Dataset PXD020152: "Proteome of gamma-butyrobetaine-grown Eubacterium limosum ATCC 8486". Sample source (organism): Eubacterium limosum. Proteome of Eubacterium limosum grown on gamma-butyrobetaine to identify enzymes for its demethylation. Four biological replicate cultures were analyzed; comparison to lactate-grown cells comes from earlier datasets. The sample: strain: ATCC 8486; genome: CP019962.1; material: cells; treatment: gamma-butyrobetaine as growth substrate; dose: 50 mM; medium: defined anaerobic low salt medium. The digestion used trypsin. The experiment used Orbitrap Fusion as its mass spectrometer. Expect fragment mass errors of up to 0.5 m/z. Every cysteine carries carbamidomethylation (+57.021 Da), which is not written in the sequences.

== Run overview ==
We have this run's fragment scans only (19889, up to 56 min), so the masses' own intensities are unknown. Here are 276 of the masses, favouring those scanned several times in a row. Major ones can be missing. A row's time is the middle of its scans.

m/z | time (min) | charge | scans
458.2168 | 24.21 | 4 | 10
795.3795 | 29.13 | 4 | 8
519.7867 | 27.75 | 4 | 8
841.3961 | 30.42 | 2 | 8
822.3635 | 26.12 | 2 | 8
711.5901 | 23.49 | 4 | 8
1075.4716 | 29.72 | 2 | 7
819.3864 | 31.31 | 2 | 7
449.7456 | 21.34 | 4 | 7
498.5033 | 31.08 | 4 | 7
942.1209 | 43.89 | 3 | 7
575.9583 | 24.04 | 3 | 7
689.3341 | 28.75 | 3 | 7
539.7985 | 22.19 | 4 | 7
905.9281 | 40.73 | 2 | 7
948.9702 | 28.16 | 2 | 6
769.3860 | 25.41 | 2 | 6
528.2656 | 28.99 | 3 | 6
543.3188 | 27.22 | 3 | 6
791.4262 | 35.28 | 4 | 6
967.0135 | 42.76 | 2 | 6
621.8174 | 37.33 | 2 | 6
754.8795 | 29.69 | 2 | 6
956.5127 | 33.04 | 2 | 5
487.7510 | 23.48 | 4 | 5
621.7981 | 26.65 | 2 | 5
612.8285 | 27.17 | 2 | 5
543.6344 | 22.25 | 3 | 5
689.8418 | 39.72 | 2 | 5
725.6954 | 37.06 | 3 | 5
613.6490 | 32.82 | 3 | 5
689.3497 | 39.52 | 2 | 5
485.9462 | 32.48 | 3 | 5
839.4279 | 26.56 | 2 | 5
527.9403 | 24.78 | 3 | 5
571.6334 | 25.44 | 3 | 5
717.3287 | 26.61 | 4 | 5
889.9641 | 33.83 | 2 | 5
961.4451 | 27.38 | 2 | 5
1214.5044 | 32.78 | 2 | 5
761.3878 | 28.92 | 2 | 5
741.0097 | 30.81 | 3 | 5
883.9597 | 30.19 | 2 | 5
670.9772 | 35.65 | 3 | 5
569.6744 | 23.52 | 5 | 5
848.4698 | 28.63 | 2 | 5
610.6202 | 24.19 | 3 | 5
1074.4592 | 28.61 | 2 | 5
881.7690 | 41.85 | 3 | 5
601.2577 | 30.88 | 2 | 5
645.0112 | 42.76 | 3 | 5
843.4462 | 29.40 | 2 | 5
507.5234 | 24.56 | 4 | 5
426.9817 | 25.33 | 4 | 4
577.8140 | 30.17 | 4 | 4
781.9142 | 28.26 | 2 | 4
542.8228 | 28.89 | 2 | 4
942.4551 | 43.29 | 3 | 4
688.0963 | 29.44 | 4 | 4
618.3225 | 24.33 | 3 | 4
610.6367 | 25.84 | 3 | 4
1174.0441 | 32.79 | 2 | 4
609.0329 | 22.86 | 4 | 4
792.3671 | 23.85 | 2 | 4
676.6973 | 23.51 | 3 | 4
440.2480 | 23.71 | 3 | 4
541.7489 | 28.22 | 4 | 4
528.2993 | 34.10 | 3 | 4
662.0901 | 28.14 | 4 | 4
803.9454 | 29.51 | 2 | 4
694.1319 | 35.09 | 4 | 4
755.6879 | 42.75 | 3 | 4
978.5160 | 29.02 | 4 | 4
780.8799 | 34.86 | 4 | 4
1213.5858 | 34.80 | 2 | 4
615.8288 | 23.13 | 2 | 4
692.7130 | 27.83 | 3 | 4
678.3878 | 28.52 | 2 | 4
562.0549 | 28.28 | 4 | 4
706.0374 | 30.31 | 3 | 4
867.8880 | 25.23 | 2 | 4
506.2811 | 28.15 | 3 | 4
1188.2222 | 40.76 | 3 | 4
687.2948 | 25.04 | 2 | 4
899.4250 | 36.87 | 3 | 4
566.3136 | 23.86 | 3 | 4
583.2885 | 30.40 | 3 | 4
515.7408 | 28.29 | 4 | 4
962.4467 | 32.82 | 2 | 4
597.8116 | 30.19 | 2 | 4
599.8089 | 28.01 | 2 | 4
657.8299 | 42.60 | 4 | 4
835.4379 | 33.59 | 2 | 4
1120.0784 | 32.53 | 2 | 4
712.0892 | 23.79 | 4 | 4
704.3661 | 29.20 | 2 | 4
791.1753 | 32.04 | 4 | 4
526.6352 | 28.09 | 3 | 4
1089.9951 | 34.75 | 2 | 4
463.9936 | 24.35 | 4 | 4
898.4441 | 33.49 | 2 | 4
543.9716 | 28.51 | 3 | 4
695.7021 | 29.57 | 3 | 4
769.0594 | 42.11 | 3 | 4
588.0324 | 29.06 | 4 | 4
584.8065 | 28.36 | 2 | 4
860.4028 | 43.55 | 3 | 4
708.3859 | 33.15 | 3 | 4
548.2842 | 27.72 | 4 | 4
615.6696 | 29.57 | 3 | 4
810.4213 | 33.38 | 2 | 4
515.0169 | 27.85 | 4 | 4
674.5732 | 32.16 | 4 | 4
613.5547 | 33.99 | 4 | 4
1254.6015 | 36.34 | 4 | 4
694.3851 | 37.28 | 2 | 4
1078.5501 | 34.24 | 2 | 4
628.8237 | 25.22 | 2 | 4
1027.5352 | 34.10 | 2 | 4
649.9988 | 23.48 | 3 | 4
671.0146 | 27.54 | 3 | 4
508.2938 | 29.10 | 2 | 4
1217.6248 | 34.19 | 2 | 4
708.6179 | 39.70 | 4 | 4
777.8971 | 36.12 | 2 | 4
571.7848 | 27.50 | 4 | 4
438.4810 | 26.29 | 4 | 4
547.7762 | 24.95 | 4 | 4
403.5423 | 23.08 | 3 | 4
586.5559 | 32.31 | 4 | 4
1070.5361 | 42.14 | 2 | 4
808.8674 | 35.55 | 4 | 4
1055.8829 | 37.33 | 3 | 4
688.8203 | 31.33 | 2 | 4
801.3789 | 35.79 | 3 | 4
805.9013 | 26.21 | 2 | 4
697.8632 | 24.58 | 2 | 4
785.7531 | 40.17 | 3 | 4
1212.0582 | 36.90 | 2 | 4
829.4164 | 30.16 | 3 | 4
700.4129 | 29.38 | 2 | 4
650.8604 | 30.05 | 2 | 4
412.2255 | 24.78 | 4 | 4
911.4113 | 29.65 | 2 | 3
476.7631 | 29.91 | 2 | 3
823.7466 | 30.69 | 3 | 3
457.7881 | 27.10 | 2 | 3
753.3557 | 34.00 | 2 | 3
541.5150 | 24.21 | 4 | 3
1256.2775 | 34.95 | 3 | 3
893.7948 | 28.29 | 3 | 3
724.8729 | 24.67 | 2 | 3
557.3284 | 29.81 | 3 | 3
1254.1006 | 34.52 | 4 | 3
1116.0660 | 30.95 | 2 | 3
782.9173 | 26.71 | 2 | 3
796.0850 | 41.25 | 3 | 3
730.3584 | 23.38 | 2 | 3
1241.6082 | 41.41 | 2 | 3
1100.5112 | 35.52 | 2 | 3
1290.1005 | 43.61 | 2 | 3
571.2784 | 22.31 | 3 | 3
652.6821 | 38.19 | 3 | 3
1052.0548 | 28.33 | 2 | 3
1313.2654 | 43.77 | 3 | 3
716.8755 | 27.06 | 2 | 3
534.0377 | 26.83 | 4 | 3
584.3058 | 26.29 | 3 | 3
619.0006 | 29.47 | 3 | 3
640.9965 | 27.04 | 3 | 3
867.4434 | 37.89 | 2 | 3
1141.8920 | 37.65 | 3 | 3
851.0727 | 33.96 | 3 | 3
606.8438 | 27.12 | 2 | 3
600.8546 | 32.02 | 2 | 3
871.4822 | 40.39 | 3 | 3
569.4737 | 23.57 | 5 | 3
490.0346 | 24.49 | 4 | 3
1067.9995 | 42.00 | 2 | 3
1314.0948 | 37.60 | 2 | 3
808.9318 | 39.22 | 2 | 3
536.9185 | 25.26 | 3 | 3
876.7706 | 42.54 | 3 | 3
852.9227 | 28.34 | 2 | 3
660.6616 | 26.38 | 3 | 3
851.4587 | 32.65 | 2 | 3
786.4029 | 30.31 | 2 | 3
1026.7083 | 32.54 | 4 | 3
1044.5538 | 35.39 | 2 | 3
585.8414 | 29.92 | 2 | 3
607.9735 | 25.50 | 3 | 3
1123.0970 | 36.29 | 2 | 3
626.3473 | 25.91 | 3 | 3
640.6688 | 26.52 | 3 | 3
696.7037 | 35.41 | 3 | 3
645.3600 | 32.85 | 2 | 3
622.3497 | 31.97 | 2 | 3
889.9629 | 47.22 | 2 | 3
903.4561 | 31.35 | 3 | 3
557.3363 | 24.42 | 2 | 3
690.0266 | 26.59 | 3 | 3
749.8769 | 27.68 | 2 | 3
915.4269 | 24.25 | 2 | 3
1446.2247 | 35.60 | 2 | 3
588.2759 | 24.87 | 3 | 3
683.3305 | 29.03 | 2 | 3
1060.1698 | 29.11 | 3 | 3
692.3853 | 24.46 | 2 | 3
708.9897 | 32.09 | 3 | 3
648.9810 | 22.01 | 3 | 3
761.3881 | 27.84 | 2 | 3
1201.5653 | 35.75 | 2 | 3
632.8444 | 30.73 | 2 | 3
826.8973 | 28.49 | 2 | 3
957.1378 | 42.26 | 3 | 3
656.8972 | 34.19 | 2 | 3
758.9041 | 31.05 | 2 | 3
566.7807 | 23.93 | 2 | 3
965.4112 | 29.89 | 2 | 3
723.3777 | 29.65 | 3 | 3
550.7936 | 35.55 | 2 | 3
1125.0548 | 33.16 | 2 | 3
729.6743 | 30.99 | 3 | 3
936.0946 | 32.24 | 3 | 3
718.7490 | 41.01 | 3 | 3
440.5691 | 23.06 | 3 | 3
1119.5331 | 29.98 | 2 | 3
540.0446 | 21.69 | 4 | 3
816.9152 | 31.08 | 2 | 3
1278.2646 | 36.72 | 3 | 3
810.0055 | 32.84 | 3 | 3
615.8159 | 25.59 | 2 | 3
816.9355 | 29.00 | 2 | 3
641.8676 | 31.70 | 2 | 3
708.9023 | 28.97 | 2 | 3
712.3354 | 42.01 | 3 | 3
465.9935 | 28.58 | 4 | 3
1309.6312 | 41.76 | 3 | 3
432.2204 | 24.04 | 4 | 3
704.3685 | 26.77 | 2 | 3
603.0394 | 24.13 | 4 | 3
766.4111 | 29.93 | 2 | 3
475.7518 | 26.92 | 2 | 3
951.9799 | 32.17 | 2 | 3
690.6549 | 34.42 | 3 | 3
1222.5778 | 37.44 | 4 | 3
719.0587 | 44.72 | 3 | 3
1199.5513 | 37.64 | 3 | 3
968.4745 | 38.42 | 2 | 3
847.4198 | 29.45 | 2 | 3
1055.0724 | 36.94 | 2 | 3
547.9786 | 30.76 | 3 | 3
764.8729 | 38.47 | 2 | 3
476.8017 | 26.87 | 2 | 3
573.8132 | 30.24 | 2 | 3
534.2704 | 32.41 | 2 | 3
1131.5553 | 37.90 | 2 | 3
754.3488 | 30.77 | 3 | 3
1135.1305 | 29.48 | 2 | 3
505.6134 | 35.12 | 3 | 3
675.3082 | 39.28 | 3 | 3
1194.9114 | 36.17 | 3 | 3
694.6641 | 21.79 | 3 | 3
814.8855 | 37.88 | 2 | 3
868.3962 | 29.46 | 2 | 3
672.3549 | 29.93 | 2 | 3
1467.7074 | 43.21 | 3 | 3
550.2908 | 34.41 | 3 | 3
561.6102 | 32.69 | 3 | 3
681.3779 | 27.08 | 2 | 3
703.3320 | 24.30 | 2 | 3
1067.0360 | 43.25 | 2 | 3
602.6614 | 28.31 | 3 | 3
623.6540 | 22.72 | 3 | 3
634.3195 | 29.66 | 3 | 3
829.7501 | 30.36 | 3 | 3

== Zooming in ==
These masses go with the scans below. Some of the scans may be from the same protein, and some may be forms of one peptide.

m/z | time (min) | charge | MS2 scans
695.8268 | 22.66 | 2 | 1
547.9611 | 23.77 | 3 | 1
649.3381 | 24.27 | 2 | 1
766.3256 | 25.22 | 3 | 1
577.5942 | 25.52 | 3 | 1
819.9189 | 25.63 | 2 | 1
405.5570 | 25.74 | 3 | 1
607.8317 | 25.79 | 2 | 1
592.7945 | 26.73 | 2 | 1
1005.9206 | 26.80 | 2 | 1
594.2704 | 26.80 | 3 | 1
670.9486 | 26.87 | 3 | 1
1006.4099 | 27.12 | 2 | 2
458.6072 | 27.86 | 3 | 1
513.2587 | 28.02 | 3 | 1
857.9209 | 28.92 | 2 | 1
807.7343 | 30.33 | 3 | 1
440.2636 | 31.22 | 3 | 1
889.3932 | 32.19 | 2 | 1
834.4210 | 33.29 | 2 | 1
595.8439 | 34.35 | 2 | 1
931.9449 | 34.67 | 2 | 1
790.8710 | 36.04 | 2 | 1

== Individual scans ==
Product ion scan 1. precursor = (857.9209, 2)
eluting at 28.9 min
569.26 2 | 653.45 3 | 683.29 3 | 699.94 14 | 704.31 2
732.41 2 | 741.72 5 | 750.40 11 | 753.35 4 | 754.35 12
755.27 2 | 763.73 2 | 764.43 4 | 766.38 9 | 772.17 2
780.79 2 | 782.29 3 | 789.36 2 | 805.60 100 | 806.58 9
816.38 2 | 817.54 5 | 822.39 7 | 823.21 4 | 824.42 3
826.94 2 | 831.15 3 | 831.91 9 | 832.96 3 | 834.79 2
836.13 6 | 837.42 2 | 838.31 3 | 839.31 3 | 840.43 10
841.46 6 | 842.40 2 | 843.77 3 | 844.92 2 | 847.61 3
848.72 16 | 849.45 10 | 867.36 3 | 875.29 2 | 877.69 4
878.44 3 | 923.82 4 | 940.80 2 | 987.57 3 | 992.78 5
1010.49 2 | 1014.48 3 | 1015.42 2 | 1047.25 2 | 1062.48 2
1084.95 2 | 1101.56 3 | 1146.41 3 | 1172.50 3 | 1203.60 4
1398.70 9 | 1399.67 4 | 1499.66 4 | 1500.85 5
Interpreted peaks:
y6: 653.45
y7: 754.35
y8: 867.36
y9: 1014.48
y10: 1101.56
y13: 1398.70
y13^2: 699.94
y14: 1499.66
y14^2: 750.40
b10: 1062.48
y15-H2O^2: 805.60
b7-H2O: 683.29
precursor-H2O^2: 848.72
y7 iso1: 755.27
y13 iso1: 1399.67
What it could be:
- SQTPEASFLTQTGGYK	near certain, 99%
Protein: DUF917 domain-containing protein (PTZ04_07400, A0ABT5UN16)

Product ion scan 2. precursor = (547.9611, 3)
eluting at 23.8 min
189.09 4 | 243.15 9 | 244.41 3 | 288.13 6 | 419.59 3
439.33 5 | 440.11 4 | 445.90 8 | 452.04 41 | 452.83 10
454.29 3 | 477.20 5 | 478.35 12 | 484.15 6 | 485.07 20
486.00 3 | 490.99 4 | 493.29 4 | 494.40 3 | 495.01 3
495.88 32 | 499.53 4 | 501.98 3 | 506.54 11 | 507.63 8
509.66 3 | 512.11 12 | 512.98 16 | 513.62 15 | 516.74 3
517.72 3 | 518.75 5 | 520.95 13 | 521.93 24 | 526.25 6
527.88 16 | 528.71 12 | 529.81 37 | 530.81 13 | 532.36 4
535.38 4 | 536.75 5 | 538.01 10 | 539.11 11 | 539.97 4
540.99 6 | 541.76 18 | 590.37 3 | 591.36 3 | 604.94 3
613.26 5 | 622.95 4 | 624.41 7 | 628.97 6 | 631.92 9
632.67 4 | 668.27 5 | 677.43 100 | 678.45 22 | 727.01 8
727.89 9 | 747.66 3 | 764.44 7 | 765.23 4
Interpreted peaks:
y11^2: 628.97
y12^2: 677.43
y12^3: 452.04
y13^2: 727.01
y13^3: 485.07
b2: 189.09
b3: 288.13
b12^2: 631.92
precursor-H2O^3: 541.76
What it could be:
- GMVPHNKLGSQIMTK at M+1	near certain, 99%
Protein: Large ribosomal subunit protein uL13 (rplM, A0AAC9W2N6)

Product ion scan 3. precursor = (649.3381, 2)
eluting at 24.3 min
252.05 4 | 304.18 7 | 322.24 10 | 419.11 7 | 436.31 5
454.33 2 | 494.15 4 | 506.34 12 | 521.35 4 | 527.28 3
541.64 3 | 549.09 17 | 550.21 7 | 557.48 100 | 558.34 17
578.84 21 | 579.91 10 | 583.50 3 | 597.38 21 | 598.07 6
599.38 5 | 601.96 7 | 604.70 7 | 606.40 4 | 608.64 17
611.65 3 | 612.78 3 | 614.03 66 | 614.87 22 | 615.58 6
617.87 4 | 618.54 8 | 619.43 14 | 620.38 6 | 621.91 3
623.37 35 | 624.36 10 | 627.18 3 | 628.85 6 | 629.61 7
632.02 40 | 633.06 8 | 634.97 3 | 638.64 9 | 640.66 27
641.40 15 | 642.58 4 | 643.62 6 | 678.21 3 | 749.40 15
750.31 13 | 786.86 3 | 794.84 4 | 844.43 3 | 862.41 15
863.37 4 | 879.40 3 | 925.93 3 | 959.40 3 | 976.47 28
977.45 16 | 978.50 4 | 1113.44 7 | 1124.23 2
Interpreted peaks:
y4: 506.34
y6: 749.40
y7: 862.41
y9^2: 557.48
y10^2: 614.03
b4: 436.31
b8: 879.40
y7-H2O: 844.43
a5: 521.35
y2 or b3: 322.24
y8 or b9: 976.47
precursor-H2O^2: 640.66
y7 iso1: 863.37
What it could be:
- AIHNIENSPFR	near certain, 99%
Protein: Amidophosphoribosyltransferase (B2M23_19160, A0AAC9W4N7)

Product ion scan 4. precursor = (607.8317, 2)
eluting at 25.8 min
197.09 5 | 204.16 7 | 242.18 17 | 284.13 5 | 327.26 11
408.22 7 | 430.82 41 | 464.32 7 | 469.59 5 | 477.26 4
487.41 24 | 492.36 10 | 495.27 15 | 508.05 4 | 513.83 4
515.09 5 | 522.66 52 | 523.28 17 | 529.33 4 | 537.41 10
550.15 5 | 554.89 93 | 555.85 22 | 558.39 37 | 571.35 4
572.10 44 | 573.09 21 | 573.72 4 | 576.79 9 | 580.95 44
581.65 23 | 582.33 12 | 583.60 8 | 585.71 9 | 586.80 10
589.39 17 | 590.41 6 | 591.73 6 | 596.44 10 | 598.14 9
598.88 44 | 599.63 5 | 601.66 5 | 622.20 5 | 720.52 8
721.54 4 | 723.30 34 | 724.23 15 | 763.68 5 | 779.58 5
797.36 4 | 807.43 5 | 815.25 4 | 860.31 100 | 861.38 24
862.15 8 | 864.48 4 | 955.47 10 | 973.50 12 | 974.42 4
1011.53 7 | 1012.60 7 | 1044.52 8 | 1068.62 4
Interpreted peaks:
y2: 204.16
y4: 408.22
y5: 495.27
y7: 723.30
y8: 860.31
y8^2: 430.82
y9: 973.50
y9^2: 487.41
y10: 1044.52
y10^2: 522.66
y11^2: 558.39
b3: 242.18
b5: 492.36
b7: 720.52
b8: 807.43
b9: 864.48
b10: 1011.53
b11: 1068.62
y5-H2O: 477.26
y9-H2O: 955.47
b6-H2O: 589.39
a4: 327.26
a5: 464.32
precursor-H2O^2: 598.88
b7 iso1: 721.54
y7 iso1: 724.23
y8 iso1: 861.38
y9 iso1: 974.42
What it could be:
- VAAIHDISGFGK	near certain, 99%
Protein: pyridoxal kinase (B2M23_18335, A0AAC9QX33)

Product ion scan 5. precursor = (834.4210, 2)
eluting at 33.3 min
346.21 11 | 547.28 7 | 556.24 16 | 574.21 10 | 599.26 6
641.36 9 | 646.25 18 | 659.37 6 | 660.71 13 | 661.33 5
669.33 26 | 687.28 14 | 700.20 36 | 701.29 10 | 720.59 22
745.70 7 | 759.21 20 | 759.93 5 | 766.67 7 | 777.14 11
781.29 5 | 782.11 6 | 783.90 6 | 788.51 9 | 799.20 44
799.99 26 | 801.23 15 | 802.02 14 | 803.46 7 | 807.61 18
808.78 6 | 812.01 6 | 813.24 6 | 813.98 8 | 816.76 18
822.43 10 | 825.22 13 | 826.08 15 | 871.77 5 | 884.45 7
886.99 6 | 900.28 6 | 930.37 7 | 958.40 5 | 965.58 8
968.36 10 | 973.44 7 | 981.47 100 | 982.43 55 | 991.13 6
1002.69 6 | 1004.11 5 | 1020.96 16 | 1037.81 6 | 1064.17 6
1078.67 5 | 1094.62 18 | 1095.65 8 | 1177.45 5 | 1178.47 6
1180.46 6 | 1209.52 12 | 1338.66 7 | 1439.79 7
Interpreted peaks:
y4: 599.26
y5: 700.20
y7: 884.45
y8: 981.47
y9: 1094.62
y10: 1209.52
y11: 1338.66
y12: 1439.79
y12^2: 720.59
y13^2: 777.14
b5: 574.21
b6: 687.28
b9: 968.36
b5-H2O: 556.24
b6-H2O: 669.33
b11-H2O: 1180.46
a6: 659.37
precursor-H2O^2: 825.22
y5 iso1: 701.29
y8 iso1: 982.43
y9 iso1: 1095.65
What it could be:
- DLTEDLPAITEHWK	near certain, 99%
Protein: pyridoxal kinase (B2M23_18335, A0AAC9QX33)

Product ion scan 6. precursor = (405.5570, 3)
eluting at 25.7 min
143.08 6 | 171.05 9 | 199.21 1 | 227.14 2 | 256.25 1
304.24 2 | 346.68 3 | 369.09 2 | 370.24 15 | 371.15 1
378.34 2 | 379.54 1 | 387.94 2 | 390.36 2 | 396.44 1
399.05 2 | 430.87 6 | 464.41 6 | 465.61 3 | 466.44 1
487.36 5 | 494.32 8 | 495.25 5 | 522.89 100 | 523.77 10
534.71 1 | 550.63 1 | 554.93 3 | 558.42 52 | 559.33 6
Same neutral mass as scan 4, in a different charge state and at about the same time. Shared peaks include that scan's y8^2, y9^2, y10^2 and y11^2.
Interpreted peaks:
y8^2: 430.87
y9^2: 487.36
y10^2: 522.89
y11^2: 558.42
b2: 171.05
y4-H2O: 390.36
a2: 143.08
What it could be:
- VAAIHDISGFGK	near certain, 99%
Protein: pyridoxal kinase (B2M23_18335, A0AAC9QX33)

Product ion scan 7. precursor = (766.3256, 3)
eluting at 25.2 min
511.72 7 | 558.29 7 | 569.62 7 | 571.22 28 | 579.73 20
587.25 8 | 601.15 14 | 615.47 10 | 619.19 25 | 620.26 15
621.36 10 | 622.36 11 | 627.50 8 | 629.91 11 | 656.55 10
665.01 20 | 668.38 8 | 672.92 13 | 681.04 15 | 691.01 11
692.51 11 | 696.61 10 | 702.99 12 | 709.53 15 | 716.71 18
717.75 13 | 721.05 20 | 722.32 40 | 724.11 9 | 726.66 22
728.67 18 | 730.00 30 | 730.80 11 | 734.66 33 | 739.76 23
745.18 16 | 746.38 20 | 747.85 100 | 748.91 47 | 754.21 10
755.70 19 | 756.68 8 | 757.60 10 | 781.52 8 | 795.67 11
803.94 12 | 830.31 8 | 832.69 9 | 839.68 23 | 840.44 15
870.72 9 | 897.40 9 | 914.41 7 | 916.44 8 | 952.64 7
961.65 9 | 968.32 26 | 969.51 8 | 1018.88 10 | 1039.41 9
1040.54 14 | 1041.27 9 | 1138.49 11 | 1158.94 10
Interpreted peaks:
y9: 1040.54
b5: 587.25
b10^2: 579.73
b12^2: 665.01
b13^2: 722.32
b14^2: 803.94
b15^2: 839.68
b15-H2O^2: 830.31
What it could be:
- EREGDNDENVVADYADQN[Deamidated]SR	long shot, 25%
- EREGDNDEN[Deamidated]VVADYADQNSR	long shot, 20%
- EREGDNDENVVADYADQ[Deamidated]NSR	long shot, 15%
- EREGDN[Deamidated]DENVVADYADQNSR	long shot, 15%
These differ only in where the modification sits.
Protein: Amidophosphoribosyltransferase (B2M23_19160, A0AAC9W4N7), if the peptide is right

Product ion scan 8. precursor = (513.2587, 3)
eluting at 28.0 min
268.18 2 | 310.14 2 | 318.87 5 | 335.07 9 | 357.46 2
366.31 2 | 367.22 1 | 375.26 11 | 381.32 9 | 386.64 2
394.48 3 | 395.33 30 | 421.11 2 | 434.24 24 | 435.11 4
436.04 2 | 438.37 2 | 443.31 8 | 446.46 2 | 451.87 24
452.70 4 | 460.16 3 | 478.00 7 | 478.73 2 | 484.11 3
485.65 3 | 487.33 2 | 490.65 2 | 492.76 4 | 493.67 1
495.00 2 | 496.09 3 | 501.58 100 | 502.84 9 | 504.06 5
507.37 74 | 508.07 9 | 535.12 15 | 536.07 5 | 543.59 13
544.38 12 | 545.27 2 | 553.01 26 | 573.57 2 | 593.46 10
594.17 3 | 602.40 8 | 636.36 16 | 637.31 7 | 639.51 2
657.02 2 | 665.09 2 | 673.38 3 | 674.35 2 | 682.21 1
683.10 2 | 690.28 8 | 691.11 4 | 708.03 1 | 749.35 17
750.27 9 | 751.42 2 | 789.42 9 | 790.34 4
Interpreted peaks:
y2: 335.07
y3: 434.24
y4^2: 268.18
y5: 636.36
y6: 749.35
y6^2: 375.26
b6: 690.28
b7: 789.42
b7^2: 395.33
b8^2: 451.87
b10^2: 553.01
b11^2: 602.40
b11-H2O^2: 593.46
precursor-H2O^3: 507.37
y3 iso1: 435.11
y5 iso1: 637.31
b6 iso1: 691.11
y6 iso1: 750.27
b7 iso1: 790.34
What it could be:
- AHYGNFVLTTVCR	near certain, 99%
Protein: Amidophosphoribosyltransferase (B2M23_19160, A0AAC9W4N7)

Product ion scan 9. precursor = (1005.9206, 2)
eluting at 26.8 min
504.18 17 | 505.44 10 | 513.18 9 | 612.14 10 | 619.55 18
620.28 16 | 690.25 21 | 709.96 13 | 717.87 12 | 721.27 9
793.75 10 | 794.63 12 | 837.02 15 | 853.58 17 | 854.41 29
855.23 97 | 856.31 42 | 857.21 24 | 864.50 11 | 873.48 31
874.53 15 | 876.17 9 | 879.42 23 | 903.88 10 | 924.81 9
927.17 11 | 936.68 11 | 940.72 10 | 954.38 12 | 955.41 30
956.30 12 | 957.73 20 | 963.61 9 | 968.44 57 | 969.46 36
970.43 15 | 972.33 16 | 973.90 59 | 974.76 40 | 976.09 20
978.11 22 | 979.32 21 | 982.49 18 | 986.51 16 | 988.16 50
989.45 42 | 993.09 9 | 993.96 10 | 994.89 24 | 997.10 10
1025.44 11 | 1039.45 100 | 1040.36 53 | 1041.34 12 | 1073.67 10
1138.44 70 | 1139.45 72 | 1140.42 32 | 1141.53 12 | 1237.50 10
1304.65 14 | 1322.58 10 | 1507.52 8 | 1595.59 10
Interpreted peaks:
y4: 504.18
y6: 690.25
y7: 853.58
y8: 968.44
y9: 1039.45
y10: 1138.44
y11: 1237.50
y14: 1595.59
b8: 873.48
b9: 972.33
b14: 1507.52
b5-H2O: 513.18
b9-H2O: 954.38
b9-NH3: 955.41
b10-H2O: 1025.44
y11^2 or y5: 619.55
b8-H2O or y15^2: 855.23
precursor-H2O^2: 997.10
b8 iso1: 874.53
b9-NH3 iso1: 956.30
y8 iso1: 969.46
y9 iso1: 1040.36
What it could be:
- EGDNDENVVADYADQNSR	near certain, 99%
Protein: Amidophosphoribosyltransferase (B2M23_19160, A0AAC9W4N7)

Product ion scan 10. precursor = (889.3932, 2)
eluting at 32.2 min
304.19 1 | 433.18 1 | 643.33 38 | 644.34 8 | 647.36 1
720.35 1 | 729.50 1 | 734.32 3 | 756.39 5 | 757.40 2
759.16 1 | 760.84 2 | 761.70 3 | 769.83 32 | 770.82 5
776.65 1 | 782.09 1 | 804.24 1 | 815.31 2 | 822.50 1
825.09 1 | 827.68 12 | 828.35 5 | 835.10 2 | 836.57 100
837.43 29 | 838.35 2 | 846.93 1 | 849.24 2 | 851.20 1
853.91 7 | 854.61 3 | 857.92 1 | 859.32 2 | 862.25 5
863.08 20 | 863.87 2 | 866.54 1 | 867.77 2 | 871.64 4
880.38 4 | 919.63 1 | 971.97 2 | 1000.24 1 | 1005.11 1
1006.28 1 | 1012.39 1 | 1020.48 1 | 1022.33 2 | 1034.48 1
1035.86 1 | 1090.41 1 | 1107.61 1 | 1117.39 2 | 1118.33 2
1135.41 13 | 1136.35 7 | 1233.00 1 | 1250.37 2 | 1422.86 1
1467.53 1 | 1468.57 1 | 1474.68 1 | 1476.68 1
Interpreted peaks:
y5: 643.33
y6: 756.39
y12^2: 734.32
b8: 1022.33
b9: 1135.41
b9-H2O: 1117.39
precursor-H2O^2: 880.38
y5 iso1: 644.34
y6 iso1: 757.40
b9-H2O iso1: 1118.33
b9 iso1: 1136.35
What it could be:
- YFGCDTDYIPLEER	near certain, 99%
Protein: DUF917 domain-containing protein (PTZ04_07400, A0ABT5UN16)

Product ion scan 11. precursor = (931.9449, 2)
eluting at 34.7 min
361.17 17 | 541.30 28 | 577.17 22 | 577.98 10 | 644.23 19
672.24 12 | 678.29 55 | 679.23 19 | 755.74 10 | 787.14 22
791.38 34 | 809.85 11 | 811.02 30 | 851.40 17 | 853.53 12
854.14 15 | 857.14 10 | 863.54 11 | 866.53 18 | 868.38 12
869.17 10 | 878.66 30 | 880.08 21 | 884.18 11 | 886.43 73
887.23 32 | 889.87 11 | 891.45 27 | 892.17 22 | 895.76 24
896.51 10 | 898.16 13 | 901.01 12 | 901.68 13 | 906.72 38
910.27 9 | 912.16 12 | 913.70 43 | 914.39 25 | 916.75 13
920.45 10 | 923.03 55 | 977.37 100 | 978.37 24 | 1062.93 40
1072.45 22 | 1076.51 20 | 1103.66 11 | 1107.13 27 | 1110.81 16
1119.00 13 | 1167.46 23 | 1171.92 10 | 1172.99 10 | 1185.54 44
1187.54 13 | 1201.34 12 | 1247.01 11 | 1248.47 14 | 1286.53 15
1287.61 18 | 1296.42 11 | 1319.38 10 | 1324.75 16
Interpreted peaks:
y3: 361.17
y5: 577.17
y6: 678.29
y7: 791.38
y8: 977.37
y9: 1076.51
b8: 886.43
b9: 1072.45
b10: 1185.54
b11: 1286.53
b8-H2O: 868.38
b10-H2O: 1167.46
precursor-H2O^2: 923.03
y5 iso1: 577.98
y6 iso1: 679.23
b8 iso1: 887.23
y8 iso1: 978.37
What it could be:
- DVDSQELVWITSEGER	very likely, 90%
Protein: DUF1887 family CARF protein (PTZ04_00225, A0ABT5UL93)

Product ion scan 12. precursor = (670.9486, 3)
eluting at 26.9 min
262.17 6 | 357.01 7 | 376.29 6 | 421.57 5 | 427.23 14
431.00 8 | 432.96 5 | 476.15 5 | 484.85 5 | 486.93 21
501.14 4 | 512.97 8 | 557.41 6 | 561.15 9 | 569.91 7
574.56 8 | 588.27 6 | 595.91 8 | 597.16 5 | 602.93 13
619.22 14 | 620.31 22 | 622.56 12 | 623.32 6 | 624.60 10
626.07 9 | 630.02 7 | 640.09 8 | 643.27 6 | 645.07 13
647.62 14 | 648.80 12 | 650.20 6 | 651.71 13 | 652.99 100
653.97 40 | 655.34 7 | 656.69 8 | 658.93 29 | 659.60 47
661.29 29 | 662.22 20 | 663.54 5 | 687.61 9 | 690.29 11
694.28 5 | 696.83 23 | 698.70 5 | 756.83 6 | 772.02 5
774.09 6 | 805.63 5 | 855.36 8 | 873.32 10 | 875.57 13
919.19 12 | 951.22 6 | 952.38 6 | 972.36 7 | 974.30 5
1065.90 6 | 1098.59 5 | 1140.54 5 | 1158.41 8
The same neutral mass as scan 9, in a different charge state and at about the same time. Shared peaks include scan 9's b8, b9 and y6.
Interpreted peaks:
y2: 262.17
y3: 376.29
y5: 619.22
y6: 690.29
y7^2: 427.23
y8^2: 484.85
y10^2: 569.91
b7: 774.09
b8: 873.32
b9: 972.36
b9^2: 486.93
b11: 1158.41
b12^2: 661.29
b13^2: 696.83
b16^2: 875.57
b17^2: 919.19
y15^2 or b8-H2O: 855.36
What it could be:
- EGDNDENVVADYADQNSR	near certain, 99%
Protein: Amidophosphoribosyltransferase (B2M23_19160, A0AAC9W4N7)

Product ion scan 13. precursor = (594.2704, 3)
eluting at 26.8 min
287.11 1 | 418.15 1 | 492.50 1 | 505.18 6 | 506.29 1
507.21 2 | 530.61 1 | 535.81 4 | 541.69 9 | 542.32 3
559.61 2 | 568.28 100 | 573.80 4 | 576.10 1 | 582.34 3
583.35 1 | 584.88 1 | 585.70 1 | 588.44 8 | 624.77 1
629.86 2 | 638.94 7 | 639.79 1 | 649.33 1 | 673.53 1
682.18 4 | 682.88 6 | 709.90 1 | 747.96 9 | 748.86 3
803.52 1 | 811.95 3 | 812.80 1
Interpreted peaks:
y14^2: 747.96
y15^2: 811.95
y15^3: 541.69
precursor-H2O^3: 588.44
What it could be:
- GTQMSDTASHLFSN[Deamidated]GAR	very likely, 85%
Protein: Amidophosphoribosyltransferase (B2M23_19160, A0AAC9W4N7)

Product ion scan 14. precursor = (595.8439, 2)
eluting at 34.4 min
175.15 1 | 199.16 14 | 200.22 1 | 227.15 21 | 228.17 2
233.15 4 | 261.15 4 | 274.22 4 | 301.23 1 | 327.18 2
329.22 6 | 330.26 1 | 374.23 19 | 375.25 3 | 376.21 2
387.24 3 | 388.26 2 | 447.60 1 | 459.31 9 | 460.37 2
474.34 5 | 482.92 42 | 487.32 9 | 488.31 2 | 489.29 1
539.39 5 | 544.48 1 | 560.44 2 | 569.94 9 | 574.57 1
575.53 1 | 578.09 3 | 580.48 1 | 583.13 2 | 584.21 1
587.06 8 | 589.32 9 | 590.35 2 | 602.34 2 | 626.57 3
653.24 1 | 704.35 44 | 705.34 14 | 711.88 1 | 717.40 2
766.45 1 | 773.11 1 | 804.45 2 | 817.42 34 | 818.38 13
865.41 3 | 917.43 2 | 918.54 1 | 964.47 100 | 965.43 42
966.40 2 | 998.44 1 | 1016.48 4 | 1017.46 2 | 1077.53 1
Interpreted peaks:
y1: 175.15
y2: 274.22
y3: 387.24
y4: 474.34
y5: 589.32
y6: 704.35
y7: 817.42
y8: 964.47
y8^2: 482.92
y9^2: 539.39
b2: 227.15
b3: 374.23
b4: 487.32
b5: 602.34
b6: 717.40
b7: 804.45
b8: 917.43
b9: 1016.48
a2: 199.16
a4: 459.31
precursor-H2O^2: 587.06
b3 iso1: 375.25
b4 iso1: 488.31
y5 iso1: 590.35
y6 iso1: 705.34
y7 iso1: 818.38
b8 iso1: 918.54
y8 iso1: 965.43
b9 iso1: 1017.46
What it could be:
- LLFIDDSIVR	near certain, 99%
Protein: Amidophosphoribosyltransferase (B2M23_19160, A0AAC9W4N7)

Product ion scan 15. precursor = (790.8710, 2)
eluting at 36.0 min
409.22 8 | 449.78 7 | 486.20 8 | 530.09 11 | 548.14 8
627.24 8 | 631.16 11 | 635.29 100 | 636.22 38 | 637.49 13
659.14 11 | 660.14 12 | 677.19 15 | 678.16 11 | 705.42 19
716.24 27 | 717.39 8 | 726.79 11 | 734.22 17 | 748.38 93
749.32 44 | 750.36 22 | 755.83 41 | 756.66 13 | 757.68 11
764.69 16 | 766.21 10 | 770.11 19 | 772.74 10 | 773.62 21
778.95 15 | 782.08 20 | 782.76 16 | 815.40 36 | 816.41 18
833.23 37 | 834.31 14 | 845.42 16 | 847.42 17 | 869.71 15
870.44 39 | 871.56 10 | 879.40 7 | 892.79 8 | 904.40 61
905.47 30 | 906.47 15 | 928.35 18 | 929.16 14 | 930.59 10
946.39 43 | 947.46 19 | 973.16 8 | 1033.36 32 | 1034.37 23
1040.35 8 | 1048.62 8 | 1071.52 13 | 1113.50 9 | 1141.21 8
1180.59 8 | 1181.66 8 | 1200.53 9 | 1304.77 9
Interpreted peaks:
y3: 409.22
y5: 635.29
y6: 748.38
y7: 847.42
y8: 904.40
y9: 1033.36
y10: 1180.59
b5: 548.14
b6: 677.19
b7: 734.22
b8: 833.23
b9: 946.39
b5-H2O: 530.09
b6-H2O: 659.14
b7-H2O: 716.24
b8-H2O: 815.40
b9-H2O: 928.35
precursor-H2O^2: 782.08
y5 iso1: 636.22
b7-H2O iso1: 717.39
y6 iso1: 749.32
b8-H2O iso1: 816.41
b8 iso1: 834.31
y8 iso1: 905.47
b9-H2O iso1: 929.16
b9 iso1: 947.46
y9 iso1: 1034.37
y10 iso1: 1181.66
What it could be:
- EGVDFEGVLPEMMK	near certain, 99%
Protein: pyridoxal kinase (B2M23_18335, A0AAC9QX33)

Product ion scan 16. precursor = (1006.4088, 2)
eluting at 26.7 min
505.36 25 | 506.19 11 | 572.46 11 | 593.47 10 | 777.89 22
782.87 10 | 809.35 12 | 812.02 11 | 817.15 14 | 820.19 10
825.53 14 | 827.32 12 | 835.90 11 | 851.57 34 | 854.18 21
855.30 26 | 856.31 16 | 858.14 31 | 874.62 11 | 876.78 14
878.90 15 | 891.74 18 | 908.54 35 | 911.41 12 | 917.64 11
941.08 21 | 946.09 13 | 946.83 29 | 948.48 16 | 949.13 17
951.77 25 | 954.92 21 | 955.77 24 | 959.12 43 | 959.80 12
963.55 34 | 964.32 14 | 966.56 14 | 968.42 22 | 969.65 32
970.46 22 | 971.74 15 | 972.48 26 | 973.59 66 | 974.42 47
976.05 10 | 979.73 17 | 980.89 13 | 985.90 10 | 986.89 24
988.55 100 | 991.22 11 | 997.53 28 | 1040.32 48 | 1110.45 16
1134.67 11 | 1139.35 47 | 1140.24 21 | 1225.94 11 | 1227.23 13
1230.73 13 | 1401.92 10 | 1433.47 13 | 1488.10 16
Interpreted peaks:
y4: 505.36
y7: 854.18
y8: 969.65
y9: 1040.32
y10: 1139.35
b9: 972.48
b8-H2O: 855.30
precursor-H2O^2: 997.53
y4 iso1: 506.19
y8 iso1: 970.46
y10 iso1: 1140.24
What it could be:
- EGDNDENVVADYADQN[Deamidated]SR	long shot, 35%
- EGDNDENVVADYADQ[Deamidated]NSR	long shot, 20%
These differ only in where the modification sits.
Protein: Amidophosphoribosyltransferase (B2M23_19160, A0AAC9W4N7), if the peptide is right

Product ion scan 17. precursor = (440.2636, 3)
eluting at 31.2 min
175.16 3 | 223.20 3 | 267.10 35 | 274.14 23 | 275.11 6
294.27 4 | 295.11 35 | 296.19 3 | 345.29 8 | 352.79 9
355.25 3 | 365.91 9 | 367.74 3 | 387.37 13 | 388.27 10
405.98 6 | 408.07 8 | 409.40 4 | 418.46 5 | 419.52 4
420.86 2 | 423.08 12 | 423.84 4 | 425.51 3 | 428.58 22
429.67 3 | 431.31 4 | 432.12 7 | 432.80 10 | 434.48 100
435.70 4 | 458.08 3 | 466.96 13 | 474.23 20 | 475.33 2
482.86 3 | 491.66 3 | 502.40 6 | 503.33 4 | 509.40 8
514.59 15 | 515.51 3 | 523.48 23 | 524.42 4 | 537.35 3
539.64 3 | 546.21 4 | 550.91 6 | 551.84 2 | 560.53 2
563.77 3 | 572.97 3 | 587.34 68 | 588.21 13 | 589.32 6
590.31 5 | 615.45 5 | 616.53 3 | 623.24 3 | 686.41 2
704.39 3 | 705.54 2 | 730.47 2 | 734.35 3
Against scan 14, this peptide measures about 128.10 Da heavier. Recurring here: scan 14's y1, y2, y3, y4 and y6. Shifted by that mass: that scan's b2 to 355.25 (b3 here), b3 to 502.40 (b4 here), b4 to 615.45 (b5 here), b5 to 730.47 (b6 here).
Interpreted peaks:
y1: 175.16
y2: 274.14
y3: 387.37
y4: 474.23
y5^2: 295.11
y6: 704.39
y6^2: 352.79
b3: 355.25
b4: 502.40
b5: 615.45
b6: 730.47
b6^2: 365.91
b7^2: 423.08
b8^2: 466.96
b9^2: 523.48
b9-H2O^2: 514.59
precursor-H2O^3: 434.48
y4 iso1: 475.33
What it could be:
- KLLFIDDSIVR	near certain, 99%
Protein: Amidophosphoribosyltransferase (B2M23_19160, A0AAC9W4N7)

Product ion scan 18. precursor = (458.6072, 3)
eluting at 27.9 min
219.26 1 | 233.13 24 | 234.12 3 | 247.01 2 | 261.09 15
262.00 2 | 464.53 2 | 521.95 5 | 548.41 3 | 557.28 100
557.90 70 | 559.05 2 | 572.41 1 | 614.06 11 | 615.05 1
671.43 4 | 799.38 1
Interpreted peaks:
y9^2: 521.95
y10^2: 557.28
y11^2: 614.06
b2: 261.09
y10-H2O^2: 548.41
a2: 233.13
What it could be:
- FLADKPELLVTK	very likely, 90%
Protein: Large ribosomal subunit protein uL13 (rplM, A0AAC9W2N6)

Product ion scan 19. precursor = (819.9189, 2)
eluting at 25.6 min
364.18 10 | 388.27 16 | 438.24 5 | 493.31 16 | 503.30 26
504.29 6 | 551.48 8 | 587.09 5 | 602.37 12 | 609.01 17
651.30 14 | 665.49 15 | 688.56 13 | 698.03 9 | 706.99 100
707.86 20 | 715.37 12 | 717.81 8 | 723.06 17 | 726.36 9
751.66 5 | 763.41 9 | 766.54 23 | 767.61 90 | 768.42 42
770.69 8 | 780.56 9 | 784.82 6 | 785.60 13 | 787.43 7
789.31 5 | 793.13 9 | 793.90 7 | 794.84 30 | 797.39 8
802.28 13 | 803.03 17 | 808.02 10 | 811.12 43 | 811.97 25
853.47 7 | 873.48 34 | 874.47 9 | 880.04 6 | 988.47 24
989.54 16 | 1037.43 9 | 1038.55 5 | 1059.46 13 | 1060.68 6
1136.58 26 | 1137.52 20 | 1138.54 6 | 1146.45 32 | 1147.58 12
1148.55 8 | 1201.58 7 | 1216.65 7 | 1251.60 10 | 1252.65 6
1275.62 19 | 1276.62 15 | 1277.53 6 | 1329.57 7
Interpreted peaks: no assignments
What it could be: none found

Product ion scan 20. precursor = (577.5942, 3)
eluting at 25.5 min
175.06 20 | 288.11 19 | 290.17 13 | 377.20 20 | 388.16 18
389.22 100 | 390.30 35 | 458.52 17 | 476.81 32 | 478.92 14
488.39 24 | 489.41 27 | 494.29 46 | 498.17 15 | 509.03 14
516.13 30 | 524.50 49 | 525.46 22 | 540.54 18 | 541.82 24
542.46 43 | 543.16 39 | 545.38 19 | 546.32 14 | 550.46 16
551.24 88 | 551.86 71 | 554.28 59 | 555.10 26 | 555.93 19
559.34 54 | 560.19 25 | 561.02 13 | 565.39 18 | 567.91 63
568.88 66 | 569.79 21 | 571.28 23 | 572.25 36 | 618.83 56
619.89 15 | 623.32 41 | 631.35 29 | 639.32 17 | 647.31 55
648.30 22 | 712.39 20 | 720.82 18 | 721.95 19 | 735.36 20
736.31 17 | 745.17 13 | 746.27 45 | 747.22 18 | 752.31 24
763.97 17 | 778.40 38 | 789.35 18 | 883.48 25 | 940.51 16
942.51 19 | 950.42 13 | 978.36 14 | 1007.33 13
Interpreted peaks:
y1: 175.06
y2: 290.17
y4: 494.29
y5: 623.32
y6: 752.31
y8^2: 498.17
b6: 572.25
b7: 735.36
b10^2: 554.28
b11^2: 618.83
b12^2: 647.31
b13^2: 720.82
b14^2: 778.40
b10-H2O^2: 545.38
b9 or y8-NH3: 978.36
What it could be:
- RGGMAVYDQEEGFDR at M+1	near certain, 99%
Protein: Amidophosphoribosyltransferase (B2M23_19160, A0AAC9W4N7)

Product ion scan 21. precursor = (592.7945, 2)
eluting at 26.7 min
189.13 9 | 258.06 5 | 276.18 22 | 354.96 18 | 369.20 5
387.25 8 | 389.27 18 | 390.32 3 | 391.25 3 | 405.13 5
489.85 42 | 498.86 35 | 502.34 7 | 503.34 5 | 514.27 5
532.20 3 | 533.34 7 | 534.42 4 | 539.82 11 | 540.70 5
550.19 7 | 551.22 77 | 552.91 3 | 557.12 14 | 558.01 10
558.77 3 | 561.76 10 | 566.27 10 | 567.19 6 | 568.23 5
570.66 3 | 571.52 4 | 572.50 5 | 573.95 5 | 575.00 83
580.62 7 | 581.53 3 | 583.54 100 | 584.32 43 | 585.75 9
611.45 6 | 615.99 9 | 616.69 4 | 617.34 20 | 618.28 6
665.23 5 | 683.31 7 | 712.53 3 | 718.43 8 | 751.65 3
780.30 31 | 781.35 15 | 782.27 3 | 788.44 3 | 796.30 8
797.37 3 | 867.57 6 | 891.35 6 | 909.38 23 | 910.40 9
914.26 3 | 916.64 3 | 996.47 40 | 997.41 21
Interpreted peaks:
y3: 389.27
y4: 502.34
y5: 617.34
y6: 780.30
y8: 996.47
y8^2: 498.86
b2: 189.13
b4: 405.13
b5: 568.23
b6: 683.31
b7: 796.30
y8-H2O^2: 489.85
b4-H2O: 387.25
b5-H2O: 550.19
b6-H2O: 665.23
y2 or b3: 276.18
b8 or y7: 909.38
precursor-H2O^2: 583.54
y3 iso1: 390.32
y5 iso1: 618.28
y6 iso1: 781.35
b7 iso1: 797.37
y8 iso1: 997.41
What it could be:
- STSEYDLITR	near certain, 99%
Protein: Amidophosphoribosyltransferase (B2M23_19160, A0AAC9W4N7)

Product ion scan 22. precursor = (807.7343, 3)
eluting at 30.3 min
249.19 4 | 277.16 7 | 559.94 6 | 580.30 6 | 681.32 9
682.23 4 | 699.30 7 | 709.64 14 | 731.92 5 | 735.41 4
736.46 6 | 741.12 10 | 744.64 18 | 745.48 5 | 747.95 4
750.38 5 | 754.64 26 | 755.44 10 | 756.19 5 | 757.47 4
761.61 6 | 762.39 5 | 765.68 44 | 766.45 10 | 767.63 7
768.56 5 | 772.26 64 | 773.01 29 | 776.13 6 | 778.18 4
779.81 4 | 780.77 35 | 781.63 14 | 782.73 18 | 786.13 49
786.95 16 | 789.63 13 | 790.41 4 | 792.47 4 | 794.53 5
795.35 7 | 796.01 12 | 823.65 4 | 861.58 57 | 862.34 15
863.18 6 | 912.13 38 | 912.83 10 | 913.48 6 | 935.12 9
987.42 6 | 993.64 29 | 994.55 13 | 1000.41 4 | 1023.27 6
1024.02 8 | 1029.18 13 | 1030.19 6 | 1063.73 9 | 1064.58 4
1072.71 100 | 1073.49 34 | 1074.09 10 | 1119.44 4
Interpreted peaks:
y8: 736.46
y12^2: 559.94
y15^2: 741.12
y18^2: 861.58
y19^2: 912.13
y20^2: 993.64
y21^2: 1029.18
y22^2: 1072.71
b2: 277.16
b6: 699.30
y22-H2O^2: 1063.73
b6-H2O: 681.32
a2: 249.19
b6-H2O iso1: 682.23
What it could be:
- FESAYTPGSSFKPLTAGVGMTSGK at M+1	very likely, 90%
Protein: Penicillin-binding protein (B2M23_17335, A0AAC9QWY6)

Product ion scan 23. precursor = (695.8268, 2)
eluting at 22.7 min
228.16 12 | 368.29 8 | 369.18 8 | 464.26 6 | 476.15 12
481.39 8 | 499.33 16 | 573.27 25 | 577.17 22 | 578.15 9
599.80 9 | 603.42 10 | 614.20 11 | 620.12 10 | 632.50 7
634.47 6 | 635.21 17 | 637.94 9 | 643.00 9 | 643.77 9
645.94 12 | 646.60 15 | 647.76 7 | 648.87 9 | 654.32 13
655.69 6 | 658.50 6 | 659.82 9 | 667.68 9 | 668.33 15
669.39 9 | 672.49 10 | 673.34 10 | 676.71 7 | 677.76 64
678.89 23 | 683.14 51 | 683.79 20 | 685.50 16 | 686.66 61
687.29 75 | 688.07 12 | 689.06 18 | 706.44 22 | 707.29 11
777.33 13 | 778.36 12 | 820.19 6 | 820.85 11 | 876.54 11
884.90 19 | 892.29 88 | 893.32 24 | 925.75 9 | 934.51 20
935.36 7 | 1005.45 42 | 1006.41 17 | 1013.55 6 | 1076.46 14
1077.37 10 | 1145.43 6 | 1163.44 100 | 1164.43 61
Interpreted peaks:
y4: 476.15
y5: 577.17
y6: 706.44
y7: 777.33
y8: 892.29
y9: 1005.45
y10: 1076.46
y11: 1163.44
y12^2: 646.60
b2: 228.16
b5: 499.33
b6: 614.20
b7: 685.50
y11-H2O: 1145.43
b4-H2O: 368.29
b4-NH3: 369.18
b5-H2O: 481.39
b7-NH3: 668.33
b10-NH3: 1013.55
precursor-H2O^2: 687.29
y5 iso1: 578.15
y6 iso1: 707.29
y8 iso1: 893.32
y9 iso1: 1006.41
y10 iso1: 1077.37
y11 iso1: 1164.43
What it could be:
- VQSAIDAETDADR	near certain, 99%
Protein: DUF1638 domain-containing protein (B2M23_03235, A0AAC9QRY8)

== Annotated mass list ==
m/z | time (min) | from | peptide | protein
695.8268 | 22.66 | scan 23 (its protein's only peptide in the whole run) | VQSAIDAETDADR | DUF1638 domain-containing protein (A0AAC9QRY8) (rests on one peptide)
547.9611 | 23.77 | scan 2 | GMVPHNKLGSQIMTK at M+1 | rplM
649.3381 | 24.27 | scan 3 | AIHNIENSPFR | Amidophosphoribosyltransferase (A0AAC9W4N7)
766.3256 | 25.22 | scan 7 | EREGDNDENVVADYADQN[Deamidated]SR (only a guess) | Amidophosphoribosyltransferase (A0AAC9W4N7), if the peptide is right
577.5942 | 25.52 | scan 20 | RGGMAVYDQEEGFDR at M+1 | Amidophosphoribosyltransferase (A0AAC9W4N7)
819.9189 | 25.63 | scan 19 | no label | -
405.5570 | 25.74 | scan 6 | VAAIHDISGFGK | pyridoxal kinase (A0AAC9QX33)
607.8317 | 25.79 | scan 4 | VAAIHDISGFGK | pyridoxal kinase (A0AAC9QX33)
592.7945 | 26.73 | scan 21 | STSEYDLITR | Amidophosphoribosyltransferase (A0AAC9W4N7)
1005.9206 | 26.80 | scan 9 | EGDNDENVVADYADQNSR | Amidophosphoribosyltransferase (A0AAC9W4N7)
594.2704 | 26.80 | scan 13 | GTQMSDTASHLFSN[Deamidated]GAR | Amidophosphoribosyltransferase (A0AAC9W4N7)
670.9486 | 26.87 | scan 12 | EGDNDENVVADYADQNSR | Amidophosphoribosyltransferase (A0AAC9W4N7)
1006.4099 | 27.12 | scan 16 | EGDNDENVVADYADQN[Deamidated]SR (only a guess) | Amidophosphoribosyltransferase (A0AAC9W4N7), if the peptide is right
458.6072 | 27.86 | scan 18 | FLADKPELLVTK | rplM
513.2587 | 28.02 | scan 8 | AHYGNFVLTTVCR | Amidophosphoribosyltransferase (A0AAC9W4N7)
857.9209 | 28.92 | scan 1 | SQTPEASFLTQTGGYK | DUF917 domain-containing protein (A0ABT5UN16)
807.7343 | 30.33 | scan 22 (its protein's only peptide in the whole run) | FESAYTPGSSFKPLTAGVGMTSGK at M+1 | Penicillin-binding protein (A0AAC9QWY6) (rests on one peptide)
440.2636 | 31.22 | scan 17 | KLLFIDDSIVR | Amidophosphoribosyltransferase (A0AAC9W4N7)
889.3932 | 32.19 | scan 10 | YFGCDTDYIPLEER | DUF917 domain-containing protein (A0ABT5UN16)
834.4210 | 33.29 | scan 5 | DLTEDLPAITEHWK | pyridoxal kinase (A0AAC9QX33)
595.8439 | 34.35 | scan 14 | LLFIDDSIVR | Amidophosphoribosyltransferase (A0AAC9W4N7)
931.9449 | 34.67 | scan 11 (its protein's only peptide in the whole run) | DVDSQELVWITSEGER | DUF1887 family CARF protein (A0ABT5UL93) (rests on one peptide)
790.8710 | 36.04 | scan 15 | EGVDFEGVLPEMMK | pyridoxal kinase (A0AAC9QX33)

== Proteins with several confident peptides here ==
- Scans 1 and 10: 2 peptides of DUF917 domain-containing protein (PTZ04_07400, A0ABT5UN16). These scans cover residues 225-240 and 346-359 of its 370 residues.
- Scans 2 and 18: 2 peptides of Large ribosomal subunit protein uL13 (rplM, A0AAC9W2N6). These scans cover residues 95-106 and 110-124 of its 145 residues.
- Scans 3, 8, 9, 12, 13, 14, 17, 20 and 21: 8 peptides of Amidophosphoribosyltransferase (B2M23_19160, A0AAC9W4N7). These scans cover residues 31-56, 87-99, 340-367, 390-399 and 406-423 of its 469 residues. Scans 7 and 16 may belong here too.
- Scans 4, 5, 6 and 15: 3 peptides of pyridoxal kinase (B2M23_18335, A0AAC9QX33). These scans cover residues 15-26, 65-78 and 273-286 of its 291 residues.